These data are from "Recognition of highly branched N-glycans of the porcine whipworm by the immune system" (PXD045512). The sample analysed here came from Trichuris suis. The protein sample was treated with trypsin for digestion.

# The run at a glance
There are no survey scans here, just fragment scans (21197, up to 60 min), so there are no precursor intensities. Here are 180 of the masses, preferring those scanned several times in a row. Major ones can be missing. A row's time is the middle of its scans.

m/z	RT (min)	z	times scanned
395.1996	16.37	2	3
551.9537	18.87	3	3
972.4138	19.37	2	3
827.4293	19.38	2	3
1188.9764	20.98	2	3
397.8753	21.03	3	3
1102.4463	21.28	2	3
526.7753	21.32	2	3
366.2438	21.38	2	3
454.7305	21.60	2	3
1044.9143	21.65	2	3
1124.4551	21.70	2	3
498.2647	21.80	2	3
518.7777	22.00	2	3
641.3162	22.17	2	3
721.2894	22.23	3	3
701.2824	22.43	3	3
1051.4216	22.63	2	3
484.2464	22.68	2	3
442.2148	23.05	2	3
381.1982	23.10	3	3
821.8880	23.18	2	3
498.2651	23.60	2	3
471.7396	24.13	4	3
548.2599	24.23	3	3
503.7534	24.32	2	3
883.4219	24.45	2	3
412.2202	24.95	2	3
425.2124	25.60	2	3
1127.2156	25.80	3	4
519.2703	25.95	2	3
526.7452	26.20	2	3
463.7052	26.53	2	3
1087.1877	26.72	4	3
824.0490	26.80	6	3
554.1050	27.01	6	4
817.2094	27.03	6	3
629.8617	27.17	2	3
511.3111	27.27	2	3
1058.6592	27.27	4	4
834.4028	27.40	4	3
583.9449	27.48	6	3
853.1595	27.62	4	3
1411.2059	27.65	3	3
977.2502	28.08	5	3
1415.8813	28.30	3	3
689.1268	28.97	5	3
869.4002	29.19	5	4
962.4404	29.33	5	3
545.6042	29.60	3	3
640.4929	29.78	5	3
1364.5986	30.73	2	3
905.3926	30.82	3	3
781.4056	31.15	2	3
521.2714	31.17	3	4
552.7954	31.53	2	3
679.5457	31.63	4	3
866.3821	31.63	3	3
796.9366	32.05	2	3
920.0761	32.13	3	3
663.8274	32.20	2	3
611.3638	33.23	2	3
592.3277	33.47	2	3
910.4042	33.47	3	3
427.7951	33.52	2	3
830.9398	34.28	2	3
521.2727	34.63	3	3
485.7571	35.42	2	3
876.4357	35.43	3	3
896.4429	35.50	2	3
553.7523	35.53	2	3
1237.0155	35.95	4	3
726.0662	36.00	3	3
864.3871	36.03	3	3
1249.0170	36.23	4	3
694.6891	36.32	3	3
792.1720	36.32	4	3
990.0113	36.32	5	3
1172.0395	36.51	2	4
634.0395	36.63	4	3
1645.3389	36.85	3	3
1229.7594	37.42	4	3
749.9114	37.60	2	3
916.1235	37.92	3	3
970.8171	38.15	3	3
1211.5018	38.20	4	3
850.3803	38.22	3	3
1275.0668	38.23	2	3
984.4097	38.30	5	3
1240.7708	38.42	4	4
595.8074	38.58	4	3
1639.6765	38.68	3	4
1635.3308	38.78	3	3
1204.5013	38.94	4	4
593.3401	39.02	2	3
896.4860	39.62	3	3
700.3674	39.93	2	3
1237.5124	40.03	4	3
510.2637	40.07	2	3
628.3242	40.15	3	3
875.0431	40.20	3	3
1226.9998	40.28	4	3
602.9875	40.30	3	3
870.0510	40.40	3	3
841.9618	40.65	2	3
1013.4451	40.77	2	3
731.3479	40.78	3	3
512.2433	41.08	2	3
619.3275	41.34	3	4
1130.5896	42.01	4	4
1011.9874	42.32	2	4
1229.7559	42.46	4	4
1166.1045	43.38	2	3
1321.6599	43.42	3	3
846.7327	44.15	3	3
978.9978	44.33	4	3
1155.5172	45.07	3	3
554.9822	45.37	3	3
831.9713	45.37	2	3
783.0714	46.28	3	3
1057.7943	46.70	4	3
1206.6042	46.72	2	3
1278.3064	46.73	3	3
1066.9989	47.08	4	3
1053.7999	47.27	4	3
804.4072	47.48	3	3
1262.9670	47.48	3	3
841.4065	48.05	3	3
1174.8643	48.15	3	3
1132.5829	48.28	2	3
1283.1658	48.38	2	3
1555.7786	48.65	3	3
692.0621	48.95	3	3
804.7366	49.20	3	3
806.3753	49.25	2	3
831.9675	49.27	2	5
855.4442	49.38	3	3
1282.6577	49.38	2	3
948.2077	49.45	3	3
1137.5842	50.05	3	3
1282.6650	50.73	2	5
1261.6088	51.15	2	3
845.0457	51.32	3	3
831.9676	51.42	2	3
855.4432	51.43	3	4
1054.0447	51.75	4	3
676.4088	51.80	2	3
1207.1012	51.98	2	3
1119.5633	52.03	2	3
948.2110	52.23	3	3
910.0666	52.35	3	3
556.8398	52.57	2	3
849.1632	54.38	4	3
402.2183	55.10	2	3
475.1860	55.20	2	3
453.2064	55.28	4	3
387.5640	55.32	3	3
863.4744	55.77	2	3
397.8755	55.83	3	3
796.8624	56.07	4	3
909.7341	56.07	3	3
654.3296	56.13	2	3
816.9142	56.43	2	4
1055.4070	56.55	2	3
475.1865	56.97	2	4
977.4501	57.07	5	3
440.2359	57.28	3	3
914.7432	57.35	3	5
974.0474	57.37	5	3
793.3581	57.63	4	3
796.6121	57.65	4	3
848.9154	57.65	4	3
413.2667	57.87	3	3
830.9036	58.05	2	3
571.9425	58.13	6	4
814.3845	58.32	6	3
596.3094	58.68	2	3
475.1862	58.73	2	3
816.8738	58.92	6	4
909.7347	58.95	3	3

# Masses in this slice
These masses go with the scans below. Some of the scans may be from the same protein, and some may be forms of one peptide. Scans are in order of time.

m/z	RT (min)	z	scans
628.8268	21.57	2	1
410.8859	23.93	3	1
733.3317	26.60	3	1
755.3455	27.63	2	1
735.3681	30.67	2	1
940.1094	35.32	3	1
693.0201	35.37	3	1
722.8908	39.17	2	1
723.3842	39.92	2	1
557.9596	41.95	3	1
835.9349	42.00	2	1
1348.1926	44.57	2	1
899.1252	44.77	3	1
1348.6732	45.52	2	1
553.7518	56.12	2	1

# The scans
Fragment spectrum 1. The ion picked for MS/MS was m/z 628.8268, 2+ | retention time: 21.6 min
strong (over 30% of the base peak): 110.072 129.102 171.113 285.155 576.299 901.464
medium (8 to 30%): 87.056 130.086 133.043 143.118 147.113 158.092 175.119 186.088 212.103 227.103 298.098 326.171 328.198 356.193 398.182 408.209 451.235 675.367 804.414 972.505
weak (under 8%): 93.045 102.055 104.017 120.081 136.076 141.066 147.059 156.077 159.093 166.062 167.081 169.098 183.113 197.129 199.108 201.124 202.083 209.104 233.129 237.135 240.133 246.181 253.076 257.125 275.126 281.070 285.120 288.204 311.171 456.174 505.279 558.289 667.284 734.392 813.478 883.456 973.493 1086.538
Suggested sequence: VANAPEVPASSSK
Chance of being right: 99%
Also possible: nothing close
From: Uncharacterized protein (M514_07166, A0A085NPF3)
Peak assignments: 87.056 is immonium N | 102.055 is immonium E | 129.102 is y1-H2O | 130.086 is y1-NH3 | 143.118 is a2 | 147.113 is y1 | 158.092 is int. AN-CO | 169.098 is int. AP | 171.113 is b2 | 186.088 is int. AN | 197.129 is int. VP | 199.108 is int. PE-CO | 227.103 is int. PE | 257.125 is int. ANA | 285.155 is b3 | 326.171 is int. PEV | 328.198 is a4 | 356.193 is b4 | 408.209 is y4 | 451.235 is y9^2 | 558.289 is y6-H2O | 576.299 is y6 | 675.367 is y7 | 804.414 is y8 | 883.456 is y9-H2O | 901.464 is y9 | 972.505 is y10 | 1086.538 is y11

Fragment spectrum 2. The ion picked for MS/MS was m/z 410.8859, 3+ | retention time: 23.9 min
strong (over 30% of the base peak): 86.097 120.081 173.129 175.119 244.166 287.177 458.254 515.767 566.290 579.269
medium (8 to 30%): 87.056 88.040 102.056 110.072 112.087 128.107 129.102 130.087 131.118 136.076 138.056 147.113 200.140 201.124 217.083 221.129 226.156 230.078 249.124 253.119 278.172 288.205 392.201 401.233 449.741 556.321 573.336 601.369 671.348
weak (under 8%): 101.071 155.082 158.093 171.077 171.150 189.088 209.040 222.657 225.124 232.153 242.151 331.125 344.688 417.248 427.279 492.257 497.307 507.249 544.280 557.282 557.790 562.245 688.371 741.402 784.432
Suggested sequence: VTDNLDELRR
Chance of being right: 99%
Also possible: nothing close
From: Uncharacterized protein (M514_07166, A0A085NPF3)
Peak assignments: 86.097 is immonium L/I | 87.056 is immonium N | 88.040 is immonium D | 102.056 is immonium E | 112.087 is immonium R-NH3 | 158.093 is y1-NH3 | 173.129 is a2 | 175.119 is y1 | 189.088 is int. TD-CO | 201.124 is b2 | 217.083 is int. TD | 222.657 is y3^2 | 230.078 is int. DN | 278.172 is y4-H2O^2 | 287.177 is y4^2 | 331.125 is int. TDN | 344.688 is y5^2 | 401.233 is y6^2 | 427.279 is y3-NH3 | 449.741 is y7-NH3^2 | 458.254 is y7^2 | 507.249 is y8-NH3^2 | 515.767 is y8^2 | 556.321 is y4-NH3 | 557.282 is y9-H2O^2 | 566.290 is y9^2 | 671.348 is y5-NH3 | 688.371 is y5 | 784.432 is y6-NH3

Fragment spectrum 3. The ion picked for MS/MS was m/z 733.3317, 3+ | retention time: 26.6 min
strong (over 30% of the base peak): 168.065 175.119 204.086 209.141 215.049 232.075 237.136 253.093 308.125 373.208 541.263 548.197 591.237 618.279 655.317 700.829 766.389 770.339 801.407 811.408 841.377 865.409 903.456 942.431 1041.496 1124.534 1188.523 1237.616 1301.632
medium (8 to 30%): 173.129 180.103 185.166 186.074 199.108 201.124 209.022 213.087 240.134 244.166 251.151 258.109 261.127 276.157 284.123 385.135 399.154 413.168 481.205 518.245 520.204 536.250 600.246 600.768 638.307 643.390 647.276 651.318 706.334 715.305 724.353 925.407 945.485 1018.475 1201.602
Suggested sequence: AC[Carbamidomethyl]QESGYVLM[Oxidation]VTADHGNAEK at M+2
Chance of being right: 98%
Also possible: nothing close
From: phosphoglycerate mutase (2,3-diphosphoglycerate-independent) (M513_06994, A0A085M4K3)
Peak assignments: 232.075 is b2 | 276.157 is y2 | 308.125 is int. SGY | 651.318 is y12^2 | 655.317 is y6 | 770.339 is y7 | 841.377 is y8 | 925.407 is b17^2 | 942.431 is y9 | 1041.496 is y10 | 1124.534 is y11-CH4SO | 1188.523 is y11 | 1237.616 is y12-CH4SO | 1301.632 is y12

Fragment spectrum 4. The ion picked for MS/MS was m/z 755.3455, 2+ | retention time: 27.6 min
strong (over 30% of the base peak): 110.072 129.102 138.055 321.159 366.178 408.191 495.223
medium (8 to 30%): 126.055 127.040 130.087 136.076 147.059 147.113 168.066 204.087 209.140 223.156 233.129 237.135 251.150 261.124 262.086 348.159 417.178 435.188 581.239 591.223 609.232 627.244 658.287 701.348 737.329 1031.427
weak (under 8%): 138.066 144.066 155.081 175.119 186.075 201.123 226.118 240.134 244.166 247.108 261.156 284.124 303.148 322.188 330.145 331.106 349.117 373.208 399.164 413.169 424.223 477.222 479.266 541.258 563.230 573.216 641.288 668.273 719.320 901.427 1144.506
Suggested sequence: DLHISC[Carbamidomethyl]MTQYNK
Chance of being right: 99%
Also possible: nothing close
From: phosphoglycerate mutase (2,3-diphosphoglycerate-independent) (M513_06994, A0A085M4K3)
Peak assignments: 110.072 is immonium H | 129.102 is y1-H2O | 130.087 is y1-NH3 | 136.076 is immonium Y | 147.113 is y1 | 201.123 is a2 | 261.156 is y2 | 366.178 is b3 | 424.223 is y3 | 479.266 is b4 | 641.288 is y10^2 | 1031.427 is y8 | 1144.506 is y9

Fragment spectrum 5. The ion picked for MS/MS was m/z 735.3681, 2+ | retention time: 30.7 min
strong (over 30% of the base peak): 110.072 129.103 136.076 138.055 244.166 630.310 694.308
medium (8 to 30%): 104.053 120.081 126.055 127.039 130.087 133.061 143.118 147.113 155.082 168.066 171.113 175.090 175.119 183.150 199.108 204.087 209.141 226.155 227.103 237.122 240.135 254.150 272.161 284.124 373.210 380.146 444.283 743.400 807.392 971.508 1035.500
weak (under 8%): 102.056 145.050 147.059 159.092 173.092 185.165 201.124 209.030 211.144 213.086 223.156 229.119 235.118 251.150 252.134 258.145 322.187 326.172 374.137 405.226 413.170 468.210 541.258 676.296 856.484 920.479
Suggested sequence: VATYDLLPEM[Oxidation]SSK
Chance of being right: 90%
Also possible: nothing close
From: phosphoglycerate mutase (2,3-diphosphoglycerate-independent) (M513_06994, A0A085M4K3)
Peak assignments: 102.056 is immonium E | 104.053 is immonium M | 129.103 is y1-H2O | 130.087 is y1-NH3 | 136.076 is immonium Y | 143.118 is a2 | 147.113 is y1 | 171.113 is b2 | 244.166 is a3 | 254.150 is b3-H2O | 272.161 is b3 | 374.137 is int. PEM[Oxidation] | 380.146 is int. TYD | 468.210 is y4 | 630.310 is y6-CH4SO | 676.296 is y6-H2O | 694.308 is y6 | 807.392 is y7 | 856.484 is y8-CH4SO | 920.479 is y8 | 971.508 is y9-CH4SO | 1035.500 is y9

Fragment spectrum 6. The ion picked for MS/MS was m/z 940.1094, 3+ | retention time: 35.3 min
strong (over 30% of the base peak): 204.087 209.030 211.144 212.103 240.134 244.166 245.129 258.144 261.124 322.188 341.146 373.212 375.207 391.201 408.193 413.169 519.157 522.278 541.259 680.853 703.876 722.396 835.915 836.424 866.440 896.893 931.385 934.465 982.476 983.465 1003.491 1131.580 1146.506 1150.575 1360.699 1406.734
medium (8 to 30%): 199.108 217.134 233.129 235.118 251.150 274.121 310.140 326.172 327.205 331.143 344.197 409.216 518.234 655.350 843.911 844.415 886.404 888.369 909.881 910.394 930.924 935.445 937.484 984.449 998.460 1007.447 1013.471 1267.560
Suggested sequence: YPFVM[Oxidation]C[Carbamidomethyl]NFAPPDMVGHTGVYEAAVK at M+2
Chance of being right: 45%
Also possible: YPFVMC[Carbamidomethyl]NFAPPDM[Oxidation]VGHTGVYEAAVK at M+2 (prob. 15%)
From: phosphoglycerate mutase (2,3-diphosphoglycerate-independent) (M513_06994, A0A085M4K3), if the peptide is right
Peak assignments for the first candidate: 233.129 is a2 | 261.124 is b2 | 408.193 is b3 | 835.915 is y16^2 | 836.424 is y16^2 isotope | 1131.580 is y11

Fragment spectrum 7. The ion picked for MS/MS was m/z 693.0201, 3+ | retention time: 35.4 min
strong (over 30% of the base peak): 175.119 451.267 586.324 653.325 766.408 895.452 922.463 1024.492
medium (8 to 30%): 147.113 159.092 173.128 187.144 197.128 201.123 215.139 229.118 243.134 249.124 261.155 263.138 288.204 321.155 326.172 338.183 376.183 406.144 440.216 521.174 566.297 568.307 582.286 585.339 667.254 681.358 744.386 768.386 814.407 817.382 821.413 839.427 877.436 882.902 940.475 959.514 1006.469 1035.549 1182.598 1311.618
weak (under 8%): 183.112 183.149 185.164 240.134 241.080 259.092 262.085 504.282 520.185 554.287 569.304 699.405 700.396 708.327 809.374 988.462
Suggested sequence: LTETHVSATLEELSDIYR
Chance of being right: 99%
Also possible: nothing close
From: Uncharacterized protein (M514_07166, A0A085NPF3)
Peak assignments: 173.128 is int. LS-CO | 175.119 is y1 | 183.112 is int. LS-H2O | 187.144 is a2 | 197.128 is b2-H2O | 201.123 is int. LS | 215.139 is b2 | 229.118 is int. DI | 241.080 is int. EE-H2O | 243.134 is int. LE | 259.092 is int. EE | 321.155 is y2-NH3 | 326.172 is b3-H2O | 338.183 is y2 | 451.267 is y3 | 566.297 is y4 | 582.286 is b5 | 653.325 is y5 | 681.358 is b6 | 766.408 is y6 | 768.386 is b7 | 821.413 is b8-H2O | 839.427 is b8 | 877.436 is y7-H2O | 895.452 is y7 | 922.463 is b9-H2O | 940.475 is b9 | 1024.492 is y8 | 1035.549 is b10-H2O | 1182.598 is b11

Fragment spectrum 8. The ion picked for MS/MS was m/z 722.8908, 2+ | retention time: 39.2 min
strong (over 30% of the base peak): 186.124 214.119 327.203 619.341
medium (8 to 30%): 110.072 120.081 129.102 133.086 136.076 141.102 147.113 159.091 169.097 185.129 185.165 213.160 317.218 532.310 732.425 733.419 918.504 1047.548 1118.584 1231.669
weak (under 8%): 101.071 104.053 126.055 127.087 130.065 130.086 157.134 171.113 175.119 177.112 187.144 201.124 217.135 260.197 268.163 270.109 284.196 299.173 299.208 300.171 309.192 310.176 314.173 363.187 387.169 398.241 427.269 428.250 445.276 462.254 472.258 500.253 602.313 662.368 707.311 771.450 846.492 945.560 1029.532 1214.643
Suggested sequence: NVLAEWLSSQGLK
Chance of being right: 99%
Also possible: nothing close
From: phosphoglycerate mutase (2,3-diphosphoglycerate-independent) (M513_06994, A0A085M4K3)
Peak assignments: 101.071 is immonium Q | 129.102 is y1-H2O | 130.086 is y1-NH3 | 147.113 is y1 | 157.134 is int. LA-CO | 159.091 is immonium W | 171.113 is int. GL | 185.129 is int. LA | 185.165 is int. VL-CO | 186.124 is a2 | 201.124 is int. LS | 213.160 is int. VL | 214.119 is b2 | 260.197 is y2 | 284.196 is int. VLA | 299.173 is int. QGL | 299.208 is a3 | 300.171 is int. WL | 309.192 is b3-H2O | 310.176 is y6^2 | 314.173 is int. LAE | 317.218 is y3 | 327.203 is b3 | 387.169 is int. AEW | 398.241 is b4 | 427.269 is y4-H2O | 428.250 is y4-NH3 | 445.276 is y4 | 500.253 is int. LAEW | 532.310 is y5 | 602.313 is y6-NH3 | 619.341 is y6 | 732.425 is y7 | 918.504 is y8 | 1029.532 is y9-H2O | 1047.548 is y9 | 1118.584 is y10 | 1214.643 is y11-NH3 | 1231.669 is y11

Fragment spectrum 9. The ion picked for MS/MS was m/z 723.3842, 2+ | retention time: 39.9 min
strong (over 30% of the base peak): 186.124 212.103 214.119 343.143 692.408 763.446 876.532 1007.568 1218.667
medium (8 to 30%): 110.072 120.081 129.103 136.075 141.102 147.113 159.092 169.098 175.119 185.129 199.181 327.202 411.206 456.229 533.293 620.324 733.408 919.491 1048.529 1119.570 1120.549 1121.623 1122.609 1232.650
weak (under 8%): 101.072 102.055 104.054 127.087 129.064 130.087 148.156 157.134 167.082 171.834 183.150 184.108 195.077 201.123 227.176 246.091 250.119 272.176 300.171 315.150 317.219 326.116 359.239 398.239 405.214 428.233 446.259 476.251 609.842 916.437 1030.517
Compared with scan 8, this peptide measures about 0.99 Da heavier. Shared peaks include that scan's b2, b3, b4, y1 and y3. Shifted by that mass: scan 8's y4 to 446.259, y5 to 533.293, y6 to 620.324, y7 to 733.408, y8 to 919.491.
Suggested sequence: NVLAEWLSSQ[Deamidated]GLK
Chance of being right: 99%
Also possible: nothing close
From: phosphoglycerate mutase (2,3-diphosphoglycerate-independent) (M513_06994, A0A085M4K3)
Peak assignments: 102.055 is immonium E | 129.103 is y1-H2O | 130.087 is y1-NH3 | 147.113 is y1 | 159.092 is immonium W | 186.124 is a2 | 214.119 is b2 | 317.219 is y3 | 327.202 is b3 | 398.239 is b4 | 446.259 is y4 | 533.293 is y5 | 620.324 is y6 | 733.408 is y7 | 919.491 is y8 | 1030.517 is y9-H2O | 1048.529 is y9 | 1119.570 is y10 | 1232.650 is y11

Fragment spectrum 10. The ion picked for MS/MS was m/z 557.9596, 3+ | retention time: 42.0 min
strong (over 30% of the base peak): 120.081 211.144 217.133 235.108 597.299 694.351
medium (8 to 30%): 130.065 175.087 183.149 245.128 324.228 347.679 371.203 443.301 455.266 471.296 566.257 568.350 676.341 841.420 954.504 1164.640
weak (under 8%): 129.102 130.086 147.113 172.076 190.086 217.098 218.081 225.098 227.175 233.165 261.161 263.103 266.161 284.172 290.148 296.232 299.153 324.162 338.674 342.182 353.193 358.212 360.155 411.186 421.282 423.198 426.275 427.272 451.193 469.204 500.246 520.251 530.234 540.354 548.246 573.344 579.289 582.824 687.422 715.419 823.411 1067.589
Suggested sequence: DFPFPLLFPPESHK at M+1
Chance of being right: 99%
Also possible: nothing close
From: phosphoglycerate mutase (2,3-diphosphoglycerate-independent) (M513_06994, A0A085M4K3)
Peak assignments: 120.081 is immonium F | 129.102 is y1-H2O | 130.086 is y1-NH3 | 147.113 is y1 | 183.149 is int. PL-CO | 211.144 is int. PL | 217.133 is int. FP-CO | 225.098 is int. SH | 227.175 is int. LL | 233.165 is int. LF-CO | 235.108 is a2 | 245.128 is int. FP | 261.161 is int. LF | 263.103 is b2 | 266.161 is y2-H2O | 284.172 is y2 | 290.148 is y5-H2O^2 | 299.153 is y5^2 | 324.228 is int. PLL | 338.674 is y6-H2O^2 | 342.182 is int. PFP | 347.679 is y6^2 | 353.193 is y3-H2O | 358.212 is int. FPL | 360.155 is b3 | 371.203 is y3 | 411.186 is int. PPES | 451.193 is int. PESH | 455.266 is int. PFPL | 471.296 is int. FPLL | 500.246 is y4 | 548.246 is int. PPESH | 568.350 is int. PFPLL | 579.289 is y5-H2O | 582.824 is y10^2 | 597.299 is y5 | 676.341 is y6-H2O | 694.351 is y6 | 715.419 is int. PFPLLF | 823.411 is y7-H2O | 841.420 is y7 | 954.504 is y8 | 1067.589 is y9 | 1164.640 is y10

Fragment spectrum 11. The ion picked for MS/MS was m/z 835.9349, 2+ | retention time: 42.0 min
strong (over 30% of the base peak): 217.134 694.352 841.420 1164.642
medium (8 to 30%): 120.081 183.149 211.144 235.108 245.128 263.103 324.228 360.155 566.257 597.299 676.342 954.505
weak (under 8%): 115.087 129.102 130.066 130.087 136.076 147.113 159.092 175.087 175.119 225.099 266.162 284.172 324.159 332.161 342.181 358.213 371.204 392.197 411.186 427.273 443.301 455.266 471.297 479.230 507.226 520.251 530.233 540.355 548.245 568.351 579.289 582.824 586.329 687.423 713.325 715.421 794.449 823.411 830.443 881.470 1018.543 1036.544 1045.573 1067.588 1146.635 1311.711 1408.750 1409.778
Suggested sequence: DFPFPLLFPPESHK
Chance of being right: 99%
Also possible: nothing close
From: phosphoglycerate mutase (2,3-diphosphoglycerate-independent) (M513_06994, A0A085M4K3)
Peak assignments: 120.081 is immonium F | 129.102 is y1-H2O | 130.087 is y1-NH3 | 147.113 is y1 | 183.149 is int. PL-CO | 211.144 is int. PL | 217.134 is int. FP-CO | 225.099 is int. SH | 235.108 is a2 | 245.128 is int. FP | 263.103 is b2 | 266.162 is y2-H2O | 284.172 is y2 | 324.228 is int. PLL | 332.161 is a3 | 342.181 is int. PFP | 358.213 is int. FPL | 360.155 is b3 | 371.204 is y3 | 392.197 is int. FPF | 411.186 is int. PPES | 455.266 is int. PFPL | 471.297 is int. FPLL | 479.230 is a4 | 507.226 is b4 | 548.245 is int. PPESH | 568.351 is int. PFPLL | 579.289 is y5-H2O | 582.824 is y10^2 | 597.299 is y5 | 676.342 is y6-H2O | 694.352 is y6 | 715.421 is int. PFPLLF | 823.411 is y7-H2O | 830.443 is b7 | 841.420 is y7 | 954.505 is y8 | 1067.588 is y9 | 1146.635 is y10-H2O | 1164.642 is y10 | 1311.711 is y11 | 1408.750 is y12

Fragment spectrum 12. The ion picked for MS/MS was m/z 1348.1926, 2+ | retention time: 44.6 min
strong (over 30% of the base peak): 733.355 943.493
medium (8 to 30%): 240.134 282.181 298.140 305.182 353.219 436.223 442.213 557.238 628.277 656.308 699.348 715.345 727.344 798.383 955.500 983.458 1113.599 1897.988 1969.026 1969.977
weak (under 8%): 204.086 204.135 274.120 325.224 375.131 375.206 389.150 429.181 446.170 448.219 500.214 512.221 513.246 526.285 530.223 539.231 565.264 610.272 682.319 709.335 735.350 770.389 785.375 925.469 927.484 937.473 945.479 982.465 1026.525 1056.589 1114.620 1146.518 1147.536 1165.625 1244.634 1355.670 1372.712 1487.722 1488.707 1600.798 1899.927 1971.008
Suggested sequence: APALC[Carbamidomethyl]DVAPTVLDQMGLPIPAEMTGK
Chance of being right: 90%
Also possible: nothing close
From: phosphoglycerate mutase (2,3-diphosphoglycerate-independent) (M513_06994, A0A085M4K3)
Peak assignments: 204.135 is y2 | 240.134 is b3 | 274.120 is int. LC[Carbamidomethyl] | 282.181 is int. PAL | 298.140 is int. PAE | 305.182 is y3 | 325.224 is a4 | 353.219 is b4 | 375.131 is int. C[Carbamidomethyl]DV | 389.150 is int. LC[Carbamidomethyl]D | 429.181 is int. PAEM | 436.223 is y4 | 442.213 is int. PALC[Carbamidomethyl] | 446.170 is int. C[Carbamidomethyl]DVA | 513.246 is b5 | 526.285 is int. PTVLD | 557.238 is int. PALC[Carbamidomethyl]D | 565.264 is y5 | 610.272 is b6-H2O | 628.277 is b6 | 656.308 is int. PALC[Carbamidomethyl]DV | 699.348 is a7 | 709.335 is b7-H2O | 715.345 is y7-H2O | 727.344 is b7 | 733.355 is y7 | 770.389 is a8 | 798.383 is b8 | 943.493 is y9 | 1113.599 is y11 | 1244.634 is y12 | 1355.670 is y13-NH3 | 1487.722 is y14 | 1600.798 is y15 | 1897.988 is y18 | 1969.026 is y19

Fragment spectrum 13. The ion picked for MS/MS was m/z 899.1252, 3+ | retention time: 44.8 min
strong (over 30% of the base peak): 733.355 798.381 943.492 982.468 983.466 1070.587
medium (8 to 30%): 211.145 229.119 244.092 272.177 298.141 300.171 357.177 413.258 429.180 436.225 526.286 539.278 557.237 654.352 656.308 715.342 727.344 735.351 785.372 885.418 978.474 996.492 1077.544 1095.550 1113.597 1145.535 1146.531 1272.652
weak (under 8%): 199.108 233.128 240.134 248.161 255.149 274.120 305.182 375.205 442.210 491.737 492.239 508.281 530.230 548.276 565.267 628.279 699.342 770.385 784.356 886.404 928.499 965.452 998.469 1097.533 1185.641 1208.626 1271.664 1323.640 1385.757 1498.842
Same neutral mass as scan 12, at another charge and at about the same time. The peaks in common include scan 12's b7, b8, y3, y4, y5, y7, y9 and y11.
Suggested sequence: APALC[Carbamidomethyl]DVAPTVLDQMGLPIPAEMTGK
Chance of being right: 99%
Also possible: nothing close
From: phosphoglycerate mutase (2,3-diphosphoglycerate-independent) (M513_06994, A0A085M4K3)
Peak assignments: 199.108 is int. PT | 211.145 is int. LP | 229.119 is int. LD | 240.134 is b3 | 244.092 is int. DQ | 274.120 is int. LC[Carbamidomethyl] | 298.141 is int. PAE | 305.182 is y3 | 357.177 is int. LDQ | 429.180 is int. PAEM | 436.225 is y4 | 442.210 is int. PALC[Carbamidomethyl] | 526.286 is int. PTVLD | 530.230 is int. PAEMT | 557.237 is int. PALC[Carbamidomethyl]D | 565.267 is y5 | 628.279 is b6 | 656.308 is int. PALC[Carbamidomethyl]DV | 715.342 is y7-H2O | 727.344 is b7 | 733.355 is y7 | 770.385 is a8 | 798.381 is b8 | 943.492 is y9 | 978.474 is b10-H2O | 1077.544 is b11-H2O | 1095.550 is b11 | 1113.597 is y11 | 1208.626 is b12

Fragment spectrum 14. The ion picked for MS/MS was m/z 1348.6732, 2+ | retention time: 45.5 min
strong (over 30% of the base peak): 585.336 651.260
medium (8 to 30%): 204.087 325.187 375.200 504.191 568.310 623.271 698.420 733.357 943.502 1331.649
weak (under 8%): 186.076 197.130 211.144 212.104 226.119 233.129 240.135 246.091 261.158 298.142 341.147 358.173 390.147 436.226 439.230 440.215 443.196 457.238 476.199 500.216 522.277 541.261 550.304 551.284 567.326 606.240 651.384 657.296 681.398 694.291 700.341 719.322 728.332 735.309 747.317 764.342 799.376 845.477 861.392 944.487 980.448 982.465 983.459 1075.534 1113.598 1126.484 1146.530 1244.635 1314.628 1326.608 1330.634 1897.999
Suggested sequence: APALC[Carbamidomethyl]DVAPTVLDQMGLPIPAEMTGK at M+1
Chance of being right: 60%
Also possible: APALC[Carbamidomethyl]DVAPTVLDQ[Deamidated]MGLPIPAEMTGK (prob. 5%)
From: phosphoglycerate mutase (2,3-diphosphoglycerate-independent) (M513_06994, A0A085M4K3), if the peptide is right
Peak assignments for the first candidate: 240.135 is b3 | 436.226 is y4 | 733.357 is y7 | 943.502 is y9 | 1113.598 is y11 | 1244.635 is y12 | 1897.999 is y18

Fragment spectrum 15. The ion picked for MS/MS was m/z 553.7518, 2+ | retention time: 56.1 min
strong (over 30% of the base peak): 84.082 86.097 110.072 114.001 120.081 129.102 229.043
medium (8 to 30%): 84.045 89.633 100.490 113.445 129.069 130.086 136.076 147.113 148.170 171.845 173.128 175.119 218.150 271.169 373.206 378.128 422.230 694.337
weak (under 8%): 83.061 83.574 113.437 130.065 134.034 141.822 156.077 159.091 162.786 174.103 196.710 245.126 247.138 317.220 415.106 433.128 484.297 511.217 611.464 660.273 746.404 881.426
Suggested sequence: not identified

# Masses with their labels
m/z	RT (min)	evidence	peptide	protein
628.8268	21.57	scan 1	VANAPEVPASSSK	Uncharacterized protein (A0A085NPF3)
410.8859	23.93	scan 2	VTDNLDELRR	Uncharacterized protein (A0A085NPF3)
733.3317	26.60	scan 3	AC[Carbamidomethyl]QESGYVLM[Oxidation]VTADHGNAEK at M+2	phosphoglycerate mutase (2,3-diphosphoglycerate-independent) (A0A085M4K3)
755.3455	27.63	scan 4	DLHISC[Carbamidomethyl]MTQYNK	phosphoglycerate mutase (2,3-diphosphoglycerate-independent) (A0A085M4K3)
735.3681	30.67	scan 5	VATYDLLPEM[Oxidation]SSK	phosphoglycerate mutase (2,3-diphosphoglycerate-independent) (A0A085M4K3)
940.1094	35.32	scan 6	YPFVM[Oxidation]C[Carbamidomethyl]NFAPPDMVGHTGVYEAAVK at M+2 (only a guess)	phosphoglycerate mutase (2,3-diphosphoglycerate-independent) (A0A085M4K3), if the peptide is right
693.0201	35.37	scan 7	LTETHVSATLEELSDIYR	Uncharacterized protein (A0A085NPF3)
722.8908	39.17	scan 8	NVLAEWLSSQGLK	phosphoglycerate mutase (2,3-diphosphoglycerate-independent) (A0A085M4K3)
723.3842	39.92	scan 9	NVLAEWLSSQ[Deamidated]GLK	phosphoglycerate mutase (2,3-diphosphoglycerate-independent) (A0A085M4K3)
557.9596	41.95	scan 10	DFPFPLLFPPESHK at M+1	phosphoglycerate mutase (2,3-diphosphoglycerate-independent) (A0A085M4K3)
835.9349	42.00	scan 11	DFPFPLLFPPESHK	phosphoglycerate mutase (2,3-diphosphoglycerate-independent) (A0A085M4K3)
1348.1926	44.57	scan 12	APALC[Carbamidomethyl]DVAPTVLDQMGLPIPAEMTGK	phosphoglycerate mutase (2,3-diphosphoglycerate-independent) (A0A085M4K3)
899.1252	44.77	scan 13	APALC[Carbamidomethyl]DVAPTVLDQMGLPIPAEMTGK	phosphoglycerate mutase (2,3-diphosphoglycerate-independent) (A0A085M4K3)
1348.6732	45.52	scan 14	APALC[Carbamidomethyl]DVAPTVLDQMGLPIPAEMTGK at M+1 (uncertain)	phosphoglycerate mutase (2,3-diphosphoglycerate-independent) (A0A085M4K3), if the peptide is right
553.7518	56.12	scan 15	not assigned	-

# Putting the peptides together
- Scans 1, 2 and 7: 3 peptides of Uncharacterized protein (M514_07166, A0A085NPF3). These scans cover residues 113-122, 149-166 and 293-305 of its 486 residues.
- Scans 3, 4, 5, 8, 9, 10, 11, 12 and 13: 6 peptides of phosphoglycerate mutase (2,3-diphosphoglycerate-independent) (M513_06994, A0A085M4K3). These scans cover residues 301-339, 377-389, 443-462 and 497-522 of its 526 residues. Scans 6 and 14 may belong here too.